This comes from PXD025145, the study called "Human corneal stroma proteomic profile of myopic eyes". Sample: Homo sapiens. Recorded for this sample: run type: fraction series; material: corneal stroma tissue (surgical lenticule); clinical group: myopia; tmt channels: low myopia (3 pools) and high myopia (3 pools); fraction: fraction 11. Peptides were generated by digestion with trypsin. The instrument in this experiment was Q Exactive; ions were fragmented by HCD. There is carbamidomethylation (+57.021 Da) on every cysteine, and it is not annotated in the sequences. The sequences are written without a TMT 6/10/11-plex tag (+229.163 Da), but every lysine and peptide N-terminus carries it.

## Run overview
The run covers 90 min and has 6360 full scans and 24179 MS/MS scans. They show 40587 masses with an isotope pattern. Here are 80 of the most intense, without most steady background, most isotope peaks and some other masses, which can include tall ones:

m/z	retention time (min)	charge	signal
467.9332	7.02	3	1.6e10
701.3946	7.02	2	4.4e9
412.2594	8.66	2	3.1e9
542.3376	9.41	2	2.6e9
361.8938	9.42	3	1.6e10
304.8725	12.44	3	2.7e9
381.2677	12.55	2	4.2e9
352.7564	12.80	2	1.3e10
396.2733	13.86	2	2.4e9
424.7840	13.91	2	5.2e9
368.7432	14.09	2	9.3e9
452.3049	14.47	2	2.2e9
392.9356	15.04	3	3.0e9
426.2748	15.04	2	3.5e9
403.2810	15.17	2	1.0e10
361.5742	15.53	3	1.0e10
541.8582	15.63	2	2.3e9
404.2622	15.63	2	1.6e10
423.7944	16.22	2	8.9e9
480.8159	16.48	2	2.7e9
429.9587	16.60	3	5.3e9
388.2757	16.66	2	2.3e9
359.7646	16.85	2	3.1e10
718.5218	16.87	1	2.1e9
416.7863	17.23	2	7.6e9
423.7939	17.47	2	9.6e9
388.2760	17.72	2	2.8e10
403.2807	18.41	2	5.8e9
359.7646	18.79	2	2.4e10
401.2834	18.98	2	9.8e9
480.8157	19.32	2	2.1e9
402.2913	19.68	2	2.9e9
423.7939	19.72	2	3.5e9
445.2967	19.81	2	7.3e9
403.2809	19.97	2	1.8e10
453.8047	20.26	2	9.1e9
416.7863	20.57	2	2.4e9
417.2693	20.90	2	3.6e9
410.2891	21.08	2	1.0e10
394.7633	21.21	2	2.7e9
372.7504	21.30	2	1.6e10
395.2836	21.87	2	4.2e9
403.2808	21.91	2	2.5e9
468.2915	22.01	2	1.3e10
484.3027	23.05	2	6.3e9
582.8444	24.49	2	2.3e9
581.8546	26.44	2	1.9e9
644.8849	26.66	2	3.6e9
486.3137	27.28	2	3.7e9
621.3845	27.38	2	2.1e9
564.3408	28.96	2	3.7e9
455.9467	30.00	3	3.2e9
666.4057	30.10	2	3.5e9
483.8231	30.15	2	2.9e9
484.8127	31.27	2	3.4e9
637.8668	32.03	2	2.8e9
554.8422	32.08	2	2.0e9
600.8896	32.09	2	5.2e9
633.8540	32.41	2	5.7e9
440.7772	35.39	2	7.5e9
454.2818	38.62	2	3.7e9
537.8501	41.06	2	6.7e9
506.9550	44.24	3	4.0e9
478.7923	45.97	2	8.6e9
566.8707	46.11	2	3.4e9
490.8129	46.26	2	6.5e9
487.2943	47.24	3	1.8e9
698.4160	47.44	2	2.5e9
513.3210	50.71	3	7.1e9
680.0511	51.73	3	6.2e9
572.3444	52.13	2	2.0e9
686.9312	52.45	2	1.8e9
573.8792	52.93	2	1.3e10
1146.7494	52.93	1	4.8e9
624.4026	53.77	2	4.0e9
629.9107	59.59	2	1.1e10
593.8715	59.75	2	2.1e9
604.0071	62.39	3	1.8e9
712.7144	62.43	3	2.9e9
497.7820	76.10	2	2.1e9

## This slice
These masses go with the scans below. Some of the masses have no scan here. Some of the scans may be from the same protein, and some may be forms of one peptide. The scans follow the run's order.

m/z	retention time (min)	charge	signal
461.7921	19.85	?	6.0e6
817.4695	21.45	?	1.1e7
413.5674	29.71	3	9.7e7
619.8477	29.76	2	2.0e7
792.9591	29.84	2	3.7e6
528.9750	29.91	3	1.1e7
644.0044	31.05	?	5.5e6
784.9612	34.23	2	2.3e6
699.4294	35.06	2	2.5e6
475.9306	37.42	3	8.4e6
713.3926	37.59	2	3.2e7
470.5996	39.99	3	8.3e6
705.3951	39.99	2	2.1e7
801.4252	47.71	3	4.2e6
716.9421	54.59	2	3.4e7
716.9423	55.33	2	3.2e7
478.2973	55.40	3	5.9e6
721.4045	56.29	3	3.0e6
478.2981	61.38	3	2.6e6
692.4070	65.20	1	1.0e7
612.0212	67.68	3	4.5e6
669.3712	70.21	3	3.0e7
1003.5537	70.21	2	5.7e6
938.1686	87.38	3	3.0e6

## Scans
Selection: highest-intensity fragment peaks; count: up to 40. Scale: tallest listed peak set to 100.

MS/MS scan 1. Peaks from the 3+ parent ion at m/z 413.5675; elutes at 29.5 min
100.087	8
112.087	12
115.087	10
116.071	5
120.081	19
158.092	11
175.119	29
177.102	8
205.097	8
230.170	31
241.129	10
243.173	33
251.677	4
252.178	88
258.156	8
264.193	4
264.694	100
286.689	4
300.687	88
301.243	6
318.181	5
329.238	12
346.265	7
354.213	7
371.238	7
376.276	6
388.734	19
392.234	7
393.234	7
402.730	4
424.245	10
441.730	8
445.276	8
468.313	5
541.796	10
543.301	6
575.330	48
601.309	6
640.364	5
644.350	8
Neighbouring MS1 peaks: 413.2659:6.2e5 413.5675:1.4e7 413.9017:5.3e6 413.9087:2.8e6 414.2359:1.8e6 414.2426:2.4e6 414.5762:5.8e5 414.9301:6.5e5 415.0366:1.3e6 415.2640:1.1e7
Top candidate: VRN[Deamidated]GFLM[Oxidation]R, 0.98
Protein: Collagen alpha-3(VI) chain (COL6A3, P12111)
Labelled peaks:
100.087	8	unknown
112.087	12	imm R-NH3
115.087	10	unknown
116.071	5	unknown
120.081	19	imm F
158.092	11	y1-NH3
175.119	29	y1
177.102	8	unknown
205.097	8	unknown
230.170	31	intact tag
241.129	10	unknown
243.173	33	b2++
251.677	4	unknown
252.178	88	unknown
258.156	8	y2-CH4SO
264.193	4	unknown
264.694	100	unknown
286.689	4	unknown
300.687	88	b3++
301.243	6	a1
318.181	5	int(GFL)
329.238	12	b1
346.265	7	unknown
354.213	7	unknown
371.238	7	y3-CH4SO
376.276	6	unknown
388.734	19	unknown
392.234	7	parent-CH4SO+++
393.234	7	unknown
402.730	4	b5++
424.245	10	unknown
441.730	8	unknown
445.276	8	unknown
468.313	5	b2-NH3
541.796	10	unknown
543.301	6	unknown
575.330	48	y5-CH4SO
601.309	6	unknown
640.364	5	b4-NH3
644.350	8	unknown

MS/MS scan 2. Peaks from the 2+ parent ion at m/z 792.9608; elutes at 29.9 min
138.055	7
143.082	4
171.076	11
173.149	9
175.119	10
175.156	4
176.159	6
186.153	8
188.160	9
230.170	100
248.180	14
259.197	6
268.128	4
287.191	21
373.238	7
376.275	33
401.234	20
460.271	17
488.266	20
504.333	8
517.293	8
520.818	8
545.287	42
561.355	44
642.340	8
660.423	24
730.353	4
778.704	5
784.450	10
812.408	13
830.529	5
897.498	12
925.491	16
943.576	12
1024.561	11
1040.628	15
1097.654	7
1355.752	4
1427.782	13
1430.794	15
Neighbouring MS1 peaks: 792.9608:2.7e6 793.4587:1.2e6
Top candidate: GNSGPP[Oxidation]GIVGQK, 0.90
Protein: Collagen alpha-3(VI) chain (COL6A3, P12111)
Labelled peaks:
138.055	7	unknown
143.082	4	int(P[Oxidation]G-CO)
171.076	11	int(P[Oxidation]G)
173.149	9	unknown
175.119	10	unknown
175.156	4	unknown
176.159	6	unknown
186.153	8	unknown
188.160	9	unknown
230.170	100	intact tag
248.180	14	unknown
259.197	6	a1
268.128	4	int(GPP[Oxidation])
287.191	21	b1
373.238	7	a2
376.275	33	y1
401.234	20	b2
460.271	17	a3
488.266	20	b3
504.333	8	y2
517.293	8	a4
520.818	8	y8++
545.287	42	b4
561.355	44	y3
642.340	8	b5
660.423	24	y4
730.353	4	unknown
778.704	5	unknown
784.450	10	parent-NH3++
812.408	13	b7
830.529	5	y6
897.498	12	a8
925.491	16	b8
943.576	12	y7
1024.561	11	b9
1040.628	15	y8
1097.654	7	y9
1355.752	4	unknown
1427.782	13	unknown
1430.794	15	unknown

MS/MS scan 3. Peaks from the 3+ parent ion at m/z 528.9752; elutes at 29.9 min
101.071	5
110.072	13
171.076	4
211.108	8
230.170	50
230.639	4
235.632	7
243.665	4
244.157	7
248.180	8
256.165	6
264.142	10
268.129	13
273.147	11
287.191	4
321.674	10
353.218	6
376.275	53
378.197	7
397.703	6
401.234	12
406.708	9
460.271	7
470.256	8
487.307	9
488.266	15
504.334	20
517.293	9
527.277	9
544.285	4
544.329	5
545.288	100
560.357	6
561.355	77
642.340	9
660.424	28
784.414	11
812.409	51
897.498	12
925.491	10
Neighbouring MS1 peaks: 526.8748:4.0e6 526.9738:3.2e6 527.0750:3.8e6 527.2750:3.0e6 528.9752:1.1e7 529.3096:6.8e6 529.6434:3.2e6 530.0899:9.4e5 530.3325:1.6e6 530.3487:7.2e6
The same neutral mass as scan 2, at another charge and at about the same time. The peaks in common include scan 2's b4, b5, b7, b8, y1, y2, y3 and y4.
Top candidate: GNSGPP[Oxidation]GIVGQK, 0.75
Protein: Collagen alpha-3(VI) chain (COL6A3, P12111), if the peptide is right
Labelled peaks:
101.071	5	imm Q
110.072	13	unknown
171.076	4	int(P[Oxidation]G)
211.108	8	int(PP[Oxidation])
230.170	50	intact tag
230.639	4	unknown
235.632	7	unknown
243.665	4	unknown
244.157	7	y2-NH3++
248.180	8	unknown
256.165	6	unknown
264.142	10	unknown
268.129	13	int(GPP[Oxidation])
273.147	11	unknown
287.191	4	b1
321.674	10	unknown
353.218	6	unknown
376.275	53	y1
378.197	7	unknown
397.703	6	unknown
401.234	12	b2
406.708	9	unknown
460.271	7	a3
470.256	8	b3-H2O
487.307	9	y2-NH3
488.266	15	b3
504.334	20	y2
517.293	9	a4
527.277	9	b4-H2O
544.285	4	unknown
544.329	5	y3-NH3
545.288	100	b4
560.357	6	unknown
561.355	77	y3
642.340	9	b5
660.424	28	y4
784.414	11	a7
812.409	51	b7
897.498	12	a8
925.491	10	b8

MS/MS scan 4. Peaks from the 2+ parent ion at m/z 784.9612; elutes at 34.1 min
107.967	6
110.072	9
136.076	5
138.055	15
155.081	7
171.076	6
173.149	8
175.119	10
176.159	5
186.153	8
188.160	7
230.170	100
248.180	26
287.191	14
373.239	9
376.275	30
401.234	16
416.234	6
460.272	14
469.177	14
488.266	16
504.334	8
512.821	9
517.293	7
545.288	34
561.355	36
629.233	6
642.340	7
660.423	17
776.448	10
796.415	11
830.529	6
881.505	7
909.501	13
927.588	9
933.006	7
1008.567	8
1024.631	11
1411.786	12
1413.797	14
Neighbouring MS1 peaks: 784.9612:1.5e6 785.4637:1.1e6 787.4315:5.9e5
Compared with scan 2, the neutral mass is about 16.00 Da lighter. Shared peaks include that scan's b3, b4, b5, y1, y2, y3, y4 and y6. Shifted by that mass: that scan's b7 to 796.415, b8 to 909.501, b9 to 1008.567, y7 to 927.588, y8 to 1024.631.
Top candidate: GNSGPPGIVGQK, 0.99
Protein: Collagen alpha-3(VI) chain (COL6A3, P12111)
Labelled peaks:
107.967	6	unknown
110.072	9	unknown
136.076	5	unknown
138.055	15	unknown
155.081	7	int(GP)
171.076	6	unknown
173.149	8	unknown
175.119	10	unknown
176.159	5	unknown
186.153	8	unknown
188.160	7	unknown
230.170	100	intact tag
248.180	26	unknown
287.191	14	b1
373.239	9	a2
376.275	30	y1
401.234	16	b2
416.234	6	unknown
460.272	14	a3
469.177	14	unknown
488.266	16	b3
504.334	8	y2
512.821	9	y8++
517.293	7	a4
545.288	34	b4
561.355	36	y3
629.233	6	unknown
642.340	7	b5
660.423	17	y4
776.448	10	parent-NH3++
796.415	11	b7
830.529	6	y6
881.505	7	a8
909.501	13	b8
927.588	9	y7
933.006	7	unknown
1008.567	8	b9
1024.631	11	y8
1411.786	12	unknown
1413.797	14	unknown

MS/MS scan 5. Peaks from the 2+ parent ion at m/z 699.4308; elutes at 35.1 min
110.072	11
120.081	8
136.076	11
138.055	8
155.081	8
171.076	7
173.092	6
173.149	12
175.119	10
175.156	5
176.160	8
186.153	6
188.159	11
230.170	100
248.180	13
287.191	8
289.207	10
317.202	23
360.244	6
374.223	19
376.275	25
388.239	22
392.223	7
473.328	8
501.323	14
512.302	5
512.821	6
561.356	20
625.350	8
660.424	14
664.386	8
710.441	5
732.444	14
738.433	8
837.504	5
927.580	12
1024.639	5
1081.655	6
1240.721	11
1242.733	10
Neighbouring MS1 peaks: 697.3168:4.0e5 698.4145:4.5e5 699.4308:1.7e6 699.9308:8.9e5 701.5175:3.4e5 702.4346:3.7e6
Compared with scan 4, this peptide measures about 171.06 Da lighter. Shared peaks include that scan's y1, y3, y4, y7, y8 and y8++. Moved by the same mass: that scan's b3 to 317.202 (b1 here), b4 to 374.223 (b2 here), b7 to 625.350 (b5 here), b8 to 738.433 (b6 here), b9 to 837.504 (b7 here).
Top candidate: SGPPGIVGQK, 0.99
Protein: Collagen alpha-3(VI) chain (COL6A3, P12111)
Labelled peaks:
110.072	11	unknown
120.081	8	unknown
136.076	11	unknown
138.055	8	unknown
155.081	8	unknown
171.076	7	unknown
173.092	6	unknown
173.149	12	unknown
175.119	10	unknown
175.156	5	unknown
176.160	8	unknown
186.153	6	unknown
188.159	11	unknown
230.170	100	intact tag
248.180	13	unknown
287.191	8	unknown
289.207	10	a1
317.202	23	b1
360.244	6	unknown
374.223	19	b2
376.275	25	y1
388.239	22	unknown
392.223	7	unknown
473.328	8	unknown
501.323	14	unknown
512.302	5	unknown
512.821	6	y8++
561.356	20	y3
625.350	8	b5
660.424	14	y4
664.386	8	unknown
710.441	5	a6
732.444	14	unknown
738.433	8	b6
837.504	5	b7
927.580	12	y7
1024.639	5	y8
1081.655	6	y9
1240.721	11	unknown
1242.733	10	unknown

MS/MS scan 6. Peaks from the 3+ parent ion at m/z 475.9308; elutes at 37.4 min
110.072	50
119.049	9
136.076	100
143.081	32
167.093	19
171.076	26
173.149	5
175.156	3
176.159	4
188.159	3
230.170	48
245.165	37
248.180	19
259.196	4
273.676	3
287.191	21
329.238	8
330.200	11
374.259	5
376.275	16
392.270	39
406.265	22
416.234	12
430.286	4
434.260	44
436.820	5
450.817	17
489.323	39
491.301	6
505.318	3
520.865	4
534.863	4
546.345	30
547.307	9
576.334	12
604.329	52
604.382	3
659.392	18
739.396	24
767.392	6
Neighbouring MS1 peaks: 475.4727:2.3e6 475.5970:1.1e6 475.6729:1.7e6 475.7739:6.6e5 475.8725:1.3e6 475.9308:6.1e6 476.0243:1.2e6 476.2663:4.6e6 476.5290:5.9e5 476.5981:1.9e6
Top candidate: GFP[Oxidation]GYP[Oxidation]GP[Oxidation]K, 0.90
Protein: Collagen alpha-3(VI) chain (COL6A3, P12111)
Labelled peaks:
110.072	50	unknown
119.049	9	unknown
136.076	100	imm Y
143.081	32	int(P[Oxidation]G-CO)
167.093	19	unknown
171.076	26	int(P[Oxidation]G)
173.149	5	unknown
175.156	3	unknown
176.159	4	unknown
188.159	3	unknown
230.170	48	intact tag
245.165	37	y2++
248.180	19	unknown
259.196	4	a1
273.676	3	y3++
287.191	21	b1
329.238	8	unknown
330.200	11	y4++
374.259	5	unknown
376.275	16	y1
392.270	39	unknown
406.265	22	a2
416.234	12	unknown
430.286	4	unknown
434.260	44	b2
436.820	5	unknown
450.817	17	unknown
489.323	39	y2
491.301	6	unknown
505.318	3	unknown
520.865	4	unknown
534.863	4	unknown
546.345	30	y3
547.307	9	b3
576.334	12	a4
604.329	52	b4
604.382	3	unknown
659.392	18	y4
739.396	24	a5
767.392	6	b5

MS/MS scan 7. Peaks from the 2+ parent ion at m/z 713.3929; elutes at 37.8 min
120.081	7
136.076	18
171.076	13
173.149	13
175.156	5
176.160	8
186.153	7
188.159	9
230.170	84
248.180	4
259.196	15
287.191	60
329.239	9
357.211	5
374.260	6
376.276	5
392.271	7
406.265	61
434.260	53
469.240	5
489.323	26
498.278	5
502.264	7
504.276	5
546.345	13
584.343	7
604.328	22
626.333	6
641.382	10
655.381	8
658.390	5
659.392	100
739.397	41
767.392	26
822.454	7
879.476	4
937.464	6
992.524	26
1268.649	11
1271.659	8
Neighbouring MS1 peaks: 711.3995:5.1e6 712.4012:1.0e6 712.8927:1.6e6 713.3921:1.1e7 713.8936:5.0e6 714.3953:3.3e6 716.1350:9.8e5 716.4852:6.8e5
The same neutral mass as scan 6, in a different charge state and at about the same time. Recurring here: scan 6's b1, b2, b4, b5, y1, y2, y3 and y4.
Top candidate: GFP[Oxidation]GYP[Oxidation]GP[Oxidation]K, 0.90
Protein: Collagen alpha-3(VI) chain (COL6A3, P12111)
Labelled peaks:
120.081	7	imm F
136.076	18	imm Y
171.076	13	int(P[Oxidation]G)
173.149	13	unknown
175.156	5	unknown
176.160	8	unknown
186.153	7	unknown
188.159	9	unknown
230.170	84	intact tag
248.180	4	unknown
259.196	15	a1
287.191	60	b1
329.239	9	unknown
357.211	5	unknown
374.260	6	unknown
376.276	5	y1
392.271	7	unknown
406.265	61	a2
434.260	53	b2
469.240	5	unknown
489.323	26	y2
498.278	5	unknown
502.264	7	unknown
504.276	5	unknown
546.345	13	y3
584.343	7	unknown
604.328	22	b4
626.333	6	unknown
641.382	10	y4-H2O
655.381	8	unknown
658.390	5	unknown
659.392	100	y4
739.397	41	a5
767.392	26	b5
822.454	7	y5
879.476	4	y6
937.464	6	b7
992.524	26	y7
1268.649	11	unknown
1271.659	8	unknown

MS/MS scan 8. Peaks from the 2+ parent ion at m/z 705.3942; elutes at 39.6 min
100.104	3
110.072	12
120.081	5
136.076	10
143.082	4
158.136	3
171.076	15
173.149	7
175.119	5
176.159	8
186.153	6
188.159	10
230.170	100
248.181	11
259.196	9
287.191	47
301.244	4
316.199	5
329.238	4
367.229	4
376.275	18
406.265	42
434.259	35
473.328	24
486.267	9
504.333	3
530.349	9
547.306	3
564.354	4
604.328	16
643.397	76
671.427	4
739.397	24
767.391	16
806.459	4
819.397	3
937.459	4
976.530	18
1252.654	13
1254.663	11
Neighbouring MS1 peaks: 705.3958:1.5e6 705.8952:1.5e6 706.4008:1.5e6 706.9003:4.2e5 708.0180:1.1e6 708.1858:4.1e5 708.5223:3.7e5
Against scan 6, the neutral mass is about 16.00 Da lighter. Recurring here: scan 6's b1, b2, b3, b4, b5 and y1. Moved by the same mass: scan 6's y2 to 473.328, y3 to 530.349, y4 to 643.397.
Top candidate: GFP[Oxidation]GYP[Oxidation]GPK, 0.90
Protein: Collagen alpha-3(VI) chain (COL6A3, P12111)
Labelled peaks:
100.104	3	unknown
110.072	12	unknown
120.081	5	imm F
136.076	10	imm Y
143.082	4	int(P[Oxidation]G-CO)
158.136	3	unknown
171.076	15	int(P[Oxidation]G)
173.149	7	unknown
175.119	5	unknown
176.159	8	unknown
186.153	6	unknown
188.159	10	unknown
230.170	100	intact tag
248.181	11	unknown
259.196	9	a1
287.191	47	b1
301.244	4	unknown
316.199	5	unknown
329.238	4	unknown
367.229	4	unknown
376.275	18	y1
406.265	42	a2
434.259	35	b2
473.328	24	y2
486.267	9	unknown
504.333	3	unknown
530.349	9	y3
547.306	3	b3
564.354	4	unknown
604.328	16	b4
643.397	76	y4
671.427	4	unknown
739.397	24	a5
767.391	16	b5
806.459	4	y5
819.397	3	unknown
937.459	4	b7
976.530	18	y7
1252.654	13	unknown
1254.663	11	unknown

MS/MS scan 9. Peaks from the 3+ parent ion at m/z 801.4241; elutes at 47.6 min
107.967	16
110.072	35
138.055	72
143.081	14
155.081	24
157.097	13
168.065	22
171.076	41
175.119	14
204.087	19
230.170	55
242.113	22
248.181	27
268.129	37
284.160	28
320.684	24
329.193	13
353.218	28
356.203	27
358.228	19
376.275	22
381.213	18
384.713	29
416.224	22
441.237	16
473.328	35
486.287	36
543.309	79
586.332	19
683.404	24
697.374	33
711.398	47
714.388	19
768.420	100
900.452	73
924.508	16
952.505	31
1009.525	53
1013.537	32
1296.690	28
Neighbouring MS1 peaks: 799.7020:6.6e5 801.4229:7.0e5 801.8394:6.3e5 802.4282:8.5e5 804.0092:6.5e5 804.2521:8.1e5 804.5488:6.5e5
Top candidate: GAQGPAGP[Oxidation]AGPP[Oxidation]GLIGEQGISGPR, 0.75
Protein: Collagen alpha-3(VI) chain (COL6A3, P12111), if the peptide is right
Labelled peaks:
107.967	16	unknown
110.072	35	unknown
138.055	72	unknown
143.081	14	int(GP[Oxidation]-CO)
155.081	24	int(GP)
157.097	13	unknown
168.065	22	unknown
171.076	41	int(GP[Oxidation])
175.119	14	y1
204.087	19	unknown
230.170	55	intact tag
242.113	22	int(AGP[Oxidation])
248.181	27	unknown
268.129	37	int(GPP[Oxidation])
284.160	28	int(P[Oxidation]GL)
320.684	24	unknown
329.193	13	y3
353.218	28	unknown
356.203	27	unknown
358.228	19	b2
376.275	22	unknown
381.213	18	int(PP[Oxidation]GL)
384.713	29	unknown
416.224	22	y4
441.237	16	unknown
473.328	35	unknown
486.287	36	b3
543.309	79	b4
586.332	19	y6
683.404	24	a6
697.374	33	y14++
711.398	47	b6
714.388	19	y7
768.420	100	b7
900.452	73	y9
924.508	16	a9
952.505	31	b9
1009.525	53	b10
1013.537	32	y10
1296.690	28	y13

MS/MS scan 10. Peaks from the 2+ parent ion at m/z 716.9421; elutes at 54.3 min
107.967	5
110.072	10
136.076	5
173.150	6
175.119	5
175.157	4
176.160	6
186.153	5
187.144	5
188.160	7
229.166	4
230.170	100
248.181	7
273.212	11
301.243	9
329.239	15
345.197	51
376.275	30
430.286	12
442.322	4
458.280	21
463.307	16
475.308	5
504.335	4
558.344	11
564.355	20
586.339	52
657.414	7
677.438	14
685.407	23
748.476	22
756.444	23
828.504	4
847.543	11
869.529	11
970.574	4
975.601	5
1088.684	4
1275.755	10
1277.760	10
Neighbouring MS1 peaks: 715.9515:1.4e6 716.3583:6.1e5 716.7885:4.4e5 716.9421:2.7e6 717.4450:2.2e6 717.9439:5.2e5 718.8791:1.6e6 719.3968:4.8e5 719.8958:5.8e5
Top candidate: N[Deamidated]LQVALTSK, 0.99
Protein: Collagen alpha-3(VI) chain (COL6A3, P12111)
Labelled peaks:
107.967	5	unknown
110.072	10	unknown
136.076	5	unknown
173.150	6	unknown
175.119	5	unknown
175.157	4	unknown
176.160	6	unknown
186.153	5	unknown
187.144	5	unknown
188.160	7	unknown
229.166	4	unknown
230.170	100	intact tag
248.181	7	unknown
273.212	11	unknown
301.243	9	unknown
329.239	15	unknown
345.197	51	b1
376.275	30	y1
430.286	12	a2
442.322	4	unknown
458.280	21	b2
463.307	16	y2
475.308	5	unknown
504.335	4	unknown
558.344	11	a3
564.355	20	y3
586.339	52	b3
657.414	7	a4
677.438	14	y4
685.407	23	b4
748.476	22	y5
756.444	23	b5
828.504	4	unknown
847.543	11	y6
869.529	11	b6
970.574	4	b7
975.601	5	y7
1088.684	4	y8
1275.755	10	unknown
1277.760	10	unknown

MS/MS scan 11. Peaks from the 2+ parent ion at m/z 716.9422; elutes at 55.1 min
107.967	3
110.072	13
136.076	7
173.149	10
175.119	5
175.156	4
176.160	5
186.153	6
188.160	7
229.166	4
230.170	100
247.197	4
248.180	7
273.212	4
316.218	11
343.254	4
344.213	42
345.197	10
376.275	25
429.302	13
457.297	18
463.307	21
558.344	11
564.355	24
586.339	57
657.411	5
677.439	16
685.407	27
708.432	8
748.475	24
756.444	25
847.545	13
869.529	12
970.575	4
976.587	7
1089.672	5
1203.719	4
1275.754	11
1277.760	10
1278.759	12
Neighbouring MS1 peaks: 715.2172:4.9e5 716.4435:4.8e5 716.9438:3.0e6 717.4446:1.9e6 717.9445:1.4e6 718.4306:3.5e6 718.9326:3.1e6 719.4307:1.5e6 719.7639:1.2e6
Same precursor as scan 10. A modification may sit on another residue here, which would move the fragments between the two sites. Shared peaks include scan 10's b6, b7, y1, y2, y3, y4, y5 and y6.
Top candidate: NLQ[Deamidated]VALTSK, 0.99
Protein: Collagen alpha-3(VI) chain (COL6A3, P12111)
Labelled peaks:
107.967	3	unknown
110.072	13	unknown
136.076	7	unknown
173.149	10	unknown
175.119	5	unknown
175.156	4	unknown
176.160	5	unknown
186.153	6	unknown
188.160	7	unknown
229.166	4	unknown
230.170	100	intact tag
247.197	4	unknown
248.180	7	unknown
273.212	4	unknown
316.218	11	a1
343.254	4	unknown
344.213	42	b1
345.197	10	unknown
376.275	25	y1
429.302	13	a2
457.297	18	b2
463.307	21	y2
558.344	11	a3
564.355	24	y3
586.339	57	b3
657.411	5	a4
677.439	16	y4
685.407	27	b4
708.432	8	parent-NH3++
748.475	24	y5
756.444	25	b5
847.545	13	y6
869.529	12	b6
970.575	4	b7
976.587	7	y7
1089.672	5	y8
1203.719	4	unknown
1275.754	11	unknown
1277.760	10	unknown
1278.759	12	unknown

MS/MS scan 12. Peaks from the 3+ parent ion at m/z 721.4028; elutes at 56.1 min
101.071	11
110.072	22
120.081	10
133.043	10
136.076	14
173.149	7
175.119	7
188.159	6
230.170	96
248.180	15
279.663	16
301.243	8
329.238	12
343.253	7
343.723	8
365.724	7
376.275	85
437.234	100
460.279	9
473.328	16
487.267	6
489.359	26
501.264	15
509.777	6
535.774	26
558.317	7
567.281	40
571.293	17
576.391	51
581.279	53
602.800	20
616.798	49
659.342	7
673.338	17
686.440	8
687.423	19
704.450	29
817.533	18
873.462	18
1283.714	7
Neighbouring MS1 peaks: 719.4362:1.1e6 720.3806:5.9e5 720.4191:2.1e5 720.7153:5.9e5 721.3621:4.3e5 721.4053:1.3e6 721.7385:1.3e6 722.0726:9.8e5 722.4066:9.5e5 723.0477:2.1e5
Top candidate: RGDSIDQCALIQSIK, 0.99
Protein: Collagen alpha-3(VI) chain (COL6A3, P12111)
Labelled peaks:
101.071	11	imm Q
110.072	22	unknown
120.081	10	unknown
133.043	10	imm C(cam)
136.076	14	unknown
173.149	7	unknown
175.119	7	unknown
188.159	6	unknown
230.170	96	intact tag
248.180	15	unknown
279.663	16	b3++
301.243	8	unknown
329.238	12	unknown
343.253	7	unknown
343.723	8	y4-H2O++
365.724	7	unknown
376.275	85	y1
437.234	100	b6++
460.279	9	unknown
473.328	16	unknown
487.267	6	unknown
489.359	26	y2
501.264	15	b7++
509.777	6	unknown
535.774	26	unknown
558.317	7	b3
567.281	40	unknown
571.293	17	unknown
576.391	51	y3
581.279	53	b8++
602.800	20	unknown
616.798	49	b9++
659.342	7	unknown
673.338	17	b10++
686.440	8	y4-H2O
687.423	19	y4-NH3
704.450	29	y4
817.533	18	y5
873.462	18	b6
1283.714	7	unknown

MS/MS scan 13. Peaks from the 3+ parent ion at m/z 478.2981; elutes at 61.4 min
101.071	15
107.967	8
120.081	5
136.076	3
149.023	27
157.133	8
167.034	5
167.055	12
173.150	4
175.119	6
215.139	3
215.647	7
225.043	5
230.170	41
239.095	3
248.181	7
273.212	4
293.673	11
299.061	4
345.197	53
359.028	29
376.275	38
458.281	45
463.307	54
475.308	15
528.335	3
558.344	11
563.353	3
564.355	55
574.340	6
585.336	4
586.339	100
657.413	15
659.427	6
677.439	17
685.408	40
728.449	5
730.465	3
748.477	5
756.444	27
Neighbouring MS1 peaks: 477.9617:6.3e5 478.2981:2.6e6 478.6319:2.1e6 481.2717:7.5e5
Same neutral mass as scan 11, in a different charge state, but 6 min later. A modification may sit on another residue here, which would move the fragments between the two sites. Recurring here: scan 11's b3, b4, b5, y1, y2, y3, y4 and y5.
Top candidate: N[Deamidated]LQVALTSK, 0.99
Protein: Collagen alpha-3(VI) chain (COL6A3, P12111)
Labelled peaks:
101.071	15	imm Q
107.967	8	unknown
120.081	5	unknown
136.076	3	unknown
149.023	27	unknown
157.133	8	unknown
167.034	5	unknown
167.055	12	unknown
173.150	4	unknown
175.119	6	unknown
215.139	3	int(LT)
215.647	7	unknown
225.043	5	unknown
230.170	41	intact tag
239.095	3	unknown
248.181	7	unknown
273.212	4	unknown
293.673	11	unknown
299.061	4	unknown
345.197	53	b1
359.028	29	unknown
376.275	38	y1
458.281	45	b2
463.307	54	y2
475.308	15	unknown
528.335	3	unknown
558.344	11	a3
563.353	3	unknown
564.355	55	y3
574.340	6	unknown
585.336	4	unknown
586.339	100	b3
657.413	15	a4
659.427	6	y4-H2O
677.439	17	y4
685.408	40	b4
728.449	5	a5
730.465	3	y5-H2O
748.477	5	y5
756.444	27	b5

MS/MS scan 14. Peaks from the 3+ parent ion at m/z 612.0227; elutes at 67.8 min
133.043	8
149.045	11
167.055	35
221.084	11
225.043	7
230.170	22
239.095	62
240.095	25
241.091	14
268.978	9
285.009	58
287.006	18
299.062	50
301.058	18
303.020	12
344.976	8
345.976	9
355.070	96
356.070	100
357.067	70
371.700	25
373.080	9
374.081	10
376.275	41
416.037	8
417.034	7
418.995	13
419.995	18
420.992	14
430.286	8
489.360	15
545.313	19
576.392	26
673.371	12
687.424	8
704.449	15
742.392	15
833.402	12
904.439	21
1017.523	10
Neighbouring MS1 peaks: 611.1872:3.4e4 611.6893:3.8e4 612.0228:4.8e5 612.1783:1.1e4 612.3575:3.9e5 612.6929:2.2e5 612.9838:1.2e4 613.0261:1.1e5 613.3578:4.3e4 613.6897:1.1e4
Relative to scan 12, the neutral mass is about 328.14 Da lighter. Shared peaks include scan 12's y1, y2, y3 and y4. Shifted by that mass: scan 12's b6 to 545.313 (b3 here).
Top candidate: SIDQCALIQSIK, 0.99
Protein: Collagen alpha-3(VI) chain (COL6A3, P12111)
Labelled peaks:
133.043	8	imm C(cam)
149.045	11	unknown
167.055	35	unknown
221.084	11	unknown
225.043	7	unknown
230.170	22	intact tag
239.095	62	unknown
240.095	25	unknown
241.091	14	unknown
268.978	9	unknown
285.009	58	unknown
287.006	18	unknown
299.062	50	unknown
301.058	18	unknown
303.020	12	unknown
344.976	8	unknown
345.976	9	unknown
355.070	96	unknown
356.070	100	unknown
357.067	70	unknown
371.700	25	unknown
373.080	9	unknown
374.081	10	unknown
376.275	41	y1
416.037	8	unknown
417.034	7	unknown
418.995	13	unknown
419.995	18	unknown
420.992	14	unknown
430.286	8	b2
489.360	15	y2
545.313	19	b3
576.392	26	y3
673.371	12	b4
687.424	8	y4-NH3
704.449	15	y4
742.392	15	unknown
833.402	12	b5
904.439	21	b6
1017.523	10	b7

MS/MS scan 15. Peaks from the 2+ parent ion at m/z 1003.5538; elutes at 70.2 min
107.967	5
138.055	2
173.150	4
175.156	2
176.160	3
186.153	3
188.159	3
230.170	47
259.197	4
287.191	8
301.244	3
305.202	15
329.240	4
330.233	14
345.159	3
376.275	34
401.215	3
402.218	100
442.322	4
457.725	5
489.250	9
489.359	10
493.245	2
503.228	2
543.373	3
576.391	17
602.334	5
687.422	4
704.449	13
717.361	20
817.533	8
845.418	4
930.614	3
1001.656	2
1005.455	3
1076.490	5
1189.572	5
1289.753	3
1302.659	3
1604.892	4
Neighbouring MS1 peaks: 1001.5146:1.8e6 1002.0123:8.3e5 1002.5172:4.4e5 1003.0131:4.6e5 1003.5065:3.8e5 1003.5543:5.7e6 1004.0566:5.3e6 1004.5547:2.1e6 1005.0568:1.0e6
Compared with scan 12, this peptide measures about 156.09 Da lighter. Recurring here: that scan's y1, y2, y3, y4 and y5. Moved by the same mass: that scan's b3 to 402.218 (b2 here), b6 to 717.361 (b5 here).
Top candidate: GDSIDQCALIQSIK, 0.99
Protein: Collagen alpha-3(VI) chain (COL6A3, P12111)
Labelled peaks:
107.967	5	unknown
138.055	2	unknown
173.150	4	unknown
175.156	2	unknown
176.160	3	unknown
186.153	3	unknown
188.159	3	unknown
230.170	47	intact tag
259.197	4	a1
287.191	8	b1
301.244	3	unknown
305.202	15	unknown
329.240	4	unknown
330.233	14	unknown
345.159	3	int(CAL)
376.275	34	y1
401.215	3	unknown
402.218	100	b2
442.322	4	unknown
457.725	5	unknown
489.250	9	b3
489.359	10	y2
493.245	2	unknown
503.228	2	unknown
543.373	3	unknown
576.391	17	y3
602.334	5	b4
687.422	4	y4-NH3
704.449	13	y4
717.361	20	b5
817.533	8	y5
845.418	4	b6
930.614	3	y6
1001.656	2	y7
1005.455	3	b7
1076.490	5	b8
1189.572	5	b9
1289.753	3	y9
1302.659	3	b10
1604.892	4	y12

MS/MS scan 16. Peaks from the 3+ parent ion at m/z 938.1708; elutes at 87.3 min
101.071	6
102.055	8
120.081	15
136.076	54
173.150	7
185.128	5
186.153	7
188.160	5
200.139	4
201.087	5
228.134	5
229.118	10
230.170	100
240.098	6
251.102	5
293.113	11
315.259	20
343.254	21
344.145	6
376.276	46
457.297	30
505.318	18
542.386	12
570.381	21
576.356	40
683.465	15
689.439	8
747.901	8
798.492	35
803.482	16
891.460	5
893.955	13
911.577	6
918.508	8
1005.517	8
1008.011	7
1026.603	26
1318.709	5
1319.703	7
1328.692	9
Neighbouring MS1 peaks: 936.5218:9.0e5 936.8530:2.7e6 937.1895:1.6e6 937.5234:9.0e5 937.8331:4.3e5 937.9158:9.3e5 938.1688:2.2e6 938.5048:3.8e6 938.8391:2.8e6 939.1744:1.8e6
Top candidate: LNLLDLDYELAEQLDNIAEK, carrying a sodium ion in place of a proton (+21.982 Da) at an undetermined site, 0.90
Protein: Collagen alpha-3(VI) chain (COL6A3, P12111)
Labelled peaks:
101.071	6	imm Q
102.055	8	imm E
120.081	15	unknown
136.076	54	imm Y
173.150	7	unknown
185.128	5	int(LA)
186.153	7	unknown
188.160	5	unknown
200.139	4	int(NL-CO)
201.087	5	int(AE)
228.134	5	int(NL)
229.118	10	int(LD)
230.170	100	intact tag
240.098	6	unknown
251.102	5	unknown
293.113	11	int(YE)
315.259	20	a1
343.254	21	b1
344.145	6	int(DLD)
376.276	46	y1
457.297	30	b2
505.318	18	y2
542.386	12	a3
570.381	21	b3
576.356	40	y3
683.465	15	b4
689.439	8	y4
747.901	8	y11++
798.492	35	b5
803.482	16	y5
891.460	5	unknown
893.955	13	y13++
911.577	6	b6
918.508	8	y6
1005.517	8	unknown
1008.011	7	y15++
1026.603	26	b7
1318.709	5	b9
1319.703	7	b9 13C
1328.692	9	unknown

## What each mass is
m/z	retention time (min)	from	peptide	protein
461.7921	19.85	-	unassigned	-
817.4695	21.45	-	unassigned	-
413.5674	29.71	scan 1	VRN[Deamidated]GFLM[Oxidation]R	COL6A3
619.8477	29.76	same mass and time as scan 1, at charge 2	VRN[Deamidated]GFLM[Oxidation]R	COL6A3
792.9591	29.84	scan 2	GNSGPP[Oxidation]GIVGQK	COL6A3
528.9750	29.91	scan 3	GNSGPP[Oxidation]GIVGQK (uncertain)	COL6A3, if the peptide is right
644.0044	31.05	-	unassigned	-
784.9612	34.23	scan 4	GNSGPPGIVGQK	COL6A3
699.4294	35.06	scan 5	SGPPGIVGQK	COL6A3
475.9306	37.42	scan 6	GFP[Oxidation]GYP[Oxidation]GP[Oxidation]K	COL6A3
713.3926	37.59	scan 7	GFP[Oxidation]GYP[Oxidation]GP[Oxidation]K	COL6A3
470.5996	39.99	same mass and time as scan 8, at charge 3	GFP[Oxidation]GYP[Oxidation]GPK	COL6A3
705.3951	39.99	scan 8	GFP[Oxidation]GYP[Oxidation]GPK	COL6A3
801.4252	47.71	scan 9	GAQGPAGP[Oxidation]AGPP[Oxidation]GLIGEQGISGPR (uncertain)	COL6A3, if the peptide is right
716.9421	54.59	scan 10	N[Deamidated]LQVALTSK	COL6A3
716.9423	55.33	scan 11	NLQ[Deamidated]VALTSK	COL6A3
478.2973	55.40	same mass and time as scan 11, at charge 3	NLQ[Deamidated]VALTSK	COL6A3
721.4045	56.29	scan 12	RGDSIDQCALIQSIK	COL6A3
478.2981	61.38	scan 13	N[Deamidated]LQVALTSK	COL6A3
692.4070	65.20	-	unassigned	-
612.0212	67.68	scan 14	SIDQCALIQSIK	COL6A3
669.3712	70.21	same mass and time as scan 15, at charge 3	GDSIDQCALIQSIK	COL6A3
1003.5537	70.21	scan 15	GDSIDQCALIQSIK	COL6A3
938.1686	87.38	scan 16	LNLLDLDYELAEQLDNIAEK with a sodium ion in place of a proton (+21.982 Da) (unlocalised)	COL6A3

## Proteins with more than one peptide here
- Scans 1, 2, 4, 5, 6, 7, 8, 10, 11, 12, 13, 14, 15 and 16: 9 peptides of Collagen alpha-3(VI) chain (COL6A3, P12111). These scans cover residues 2008-2027, 2314-2322, 2344-2355, 2370-2384, 2475-2483 and 2502-2509 of its 3177 residues. Scans 3 and 9 may belong here too.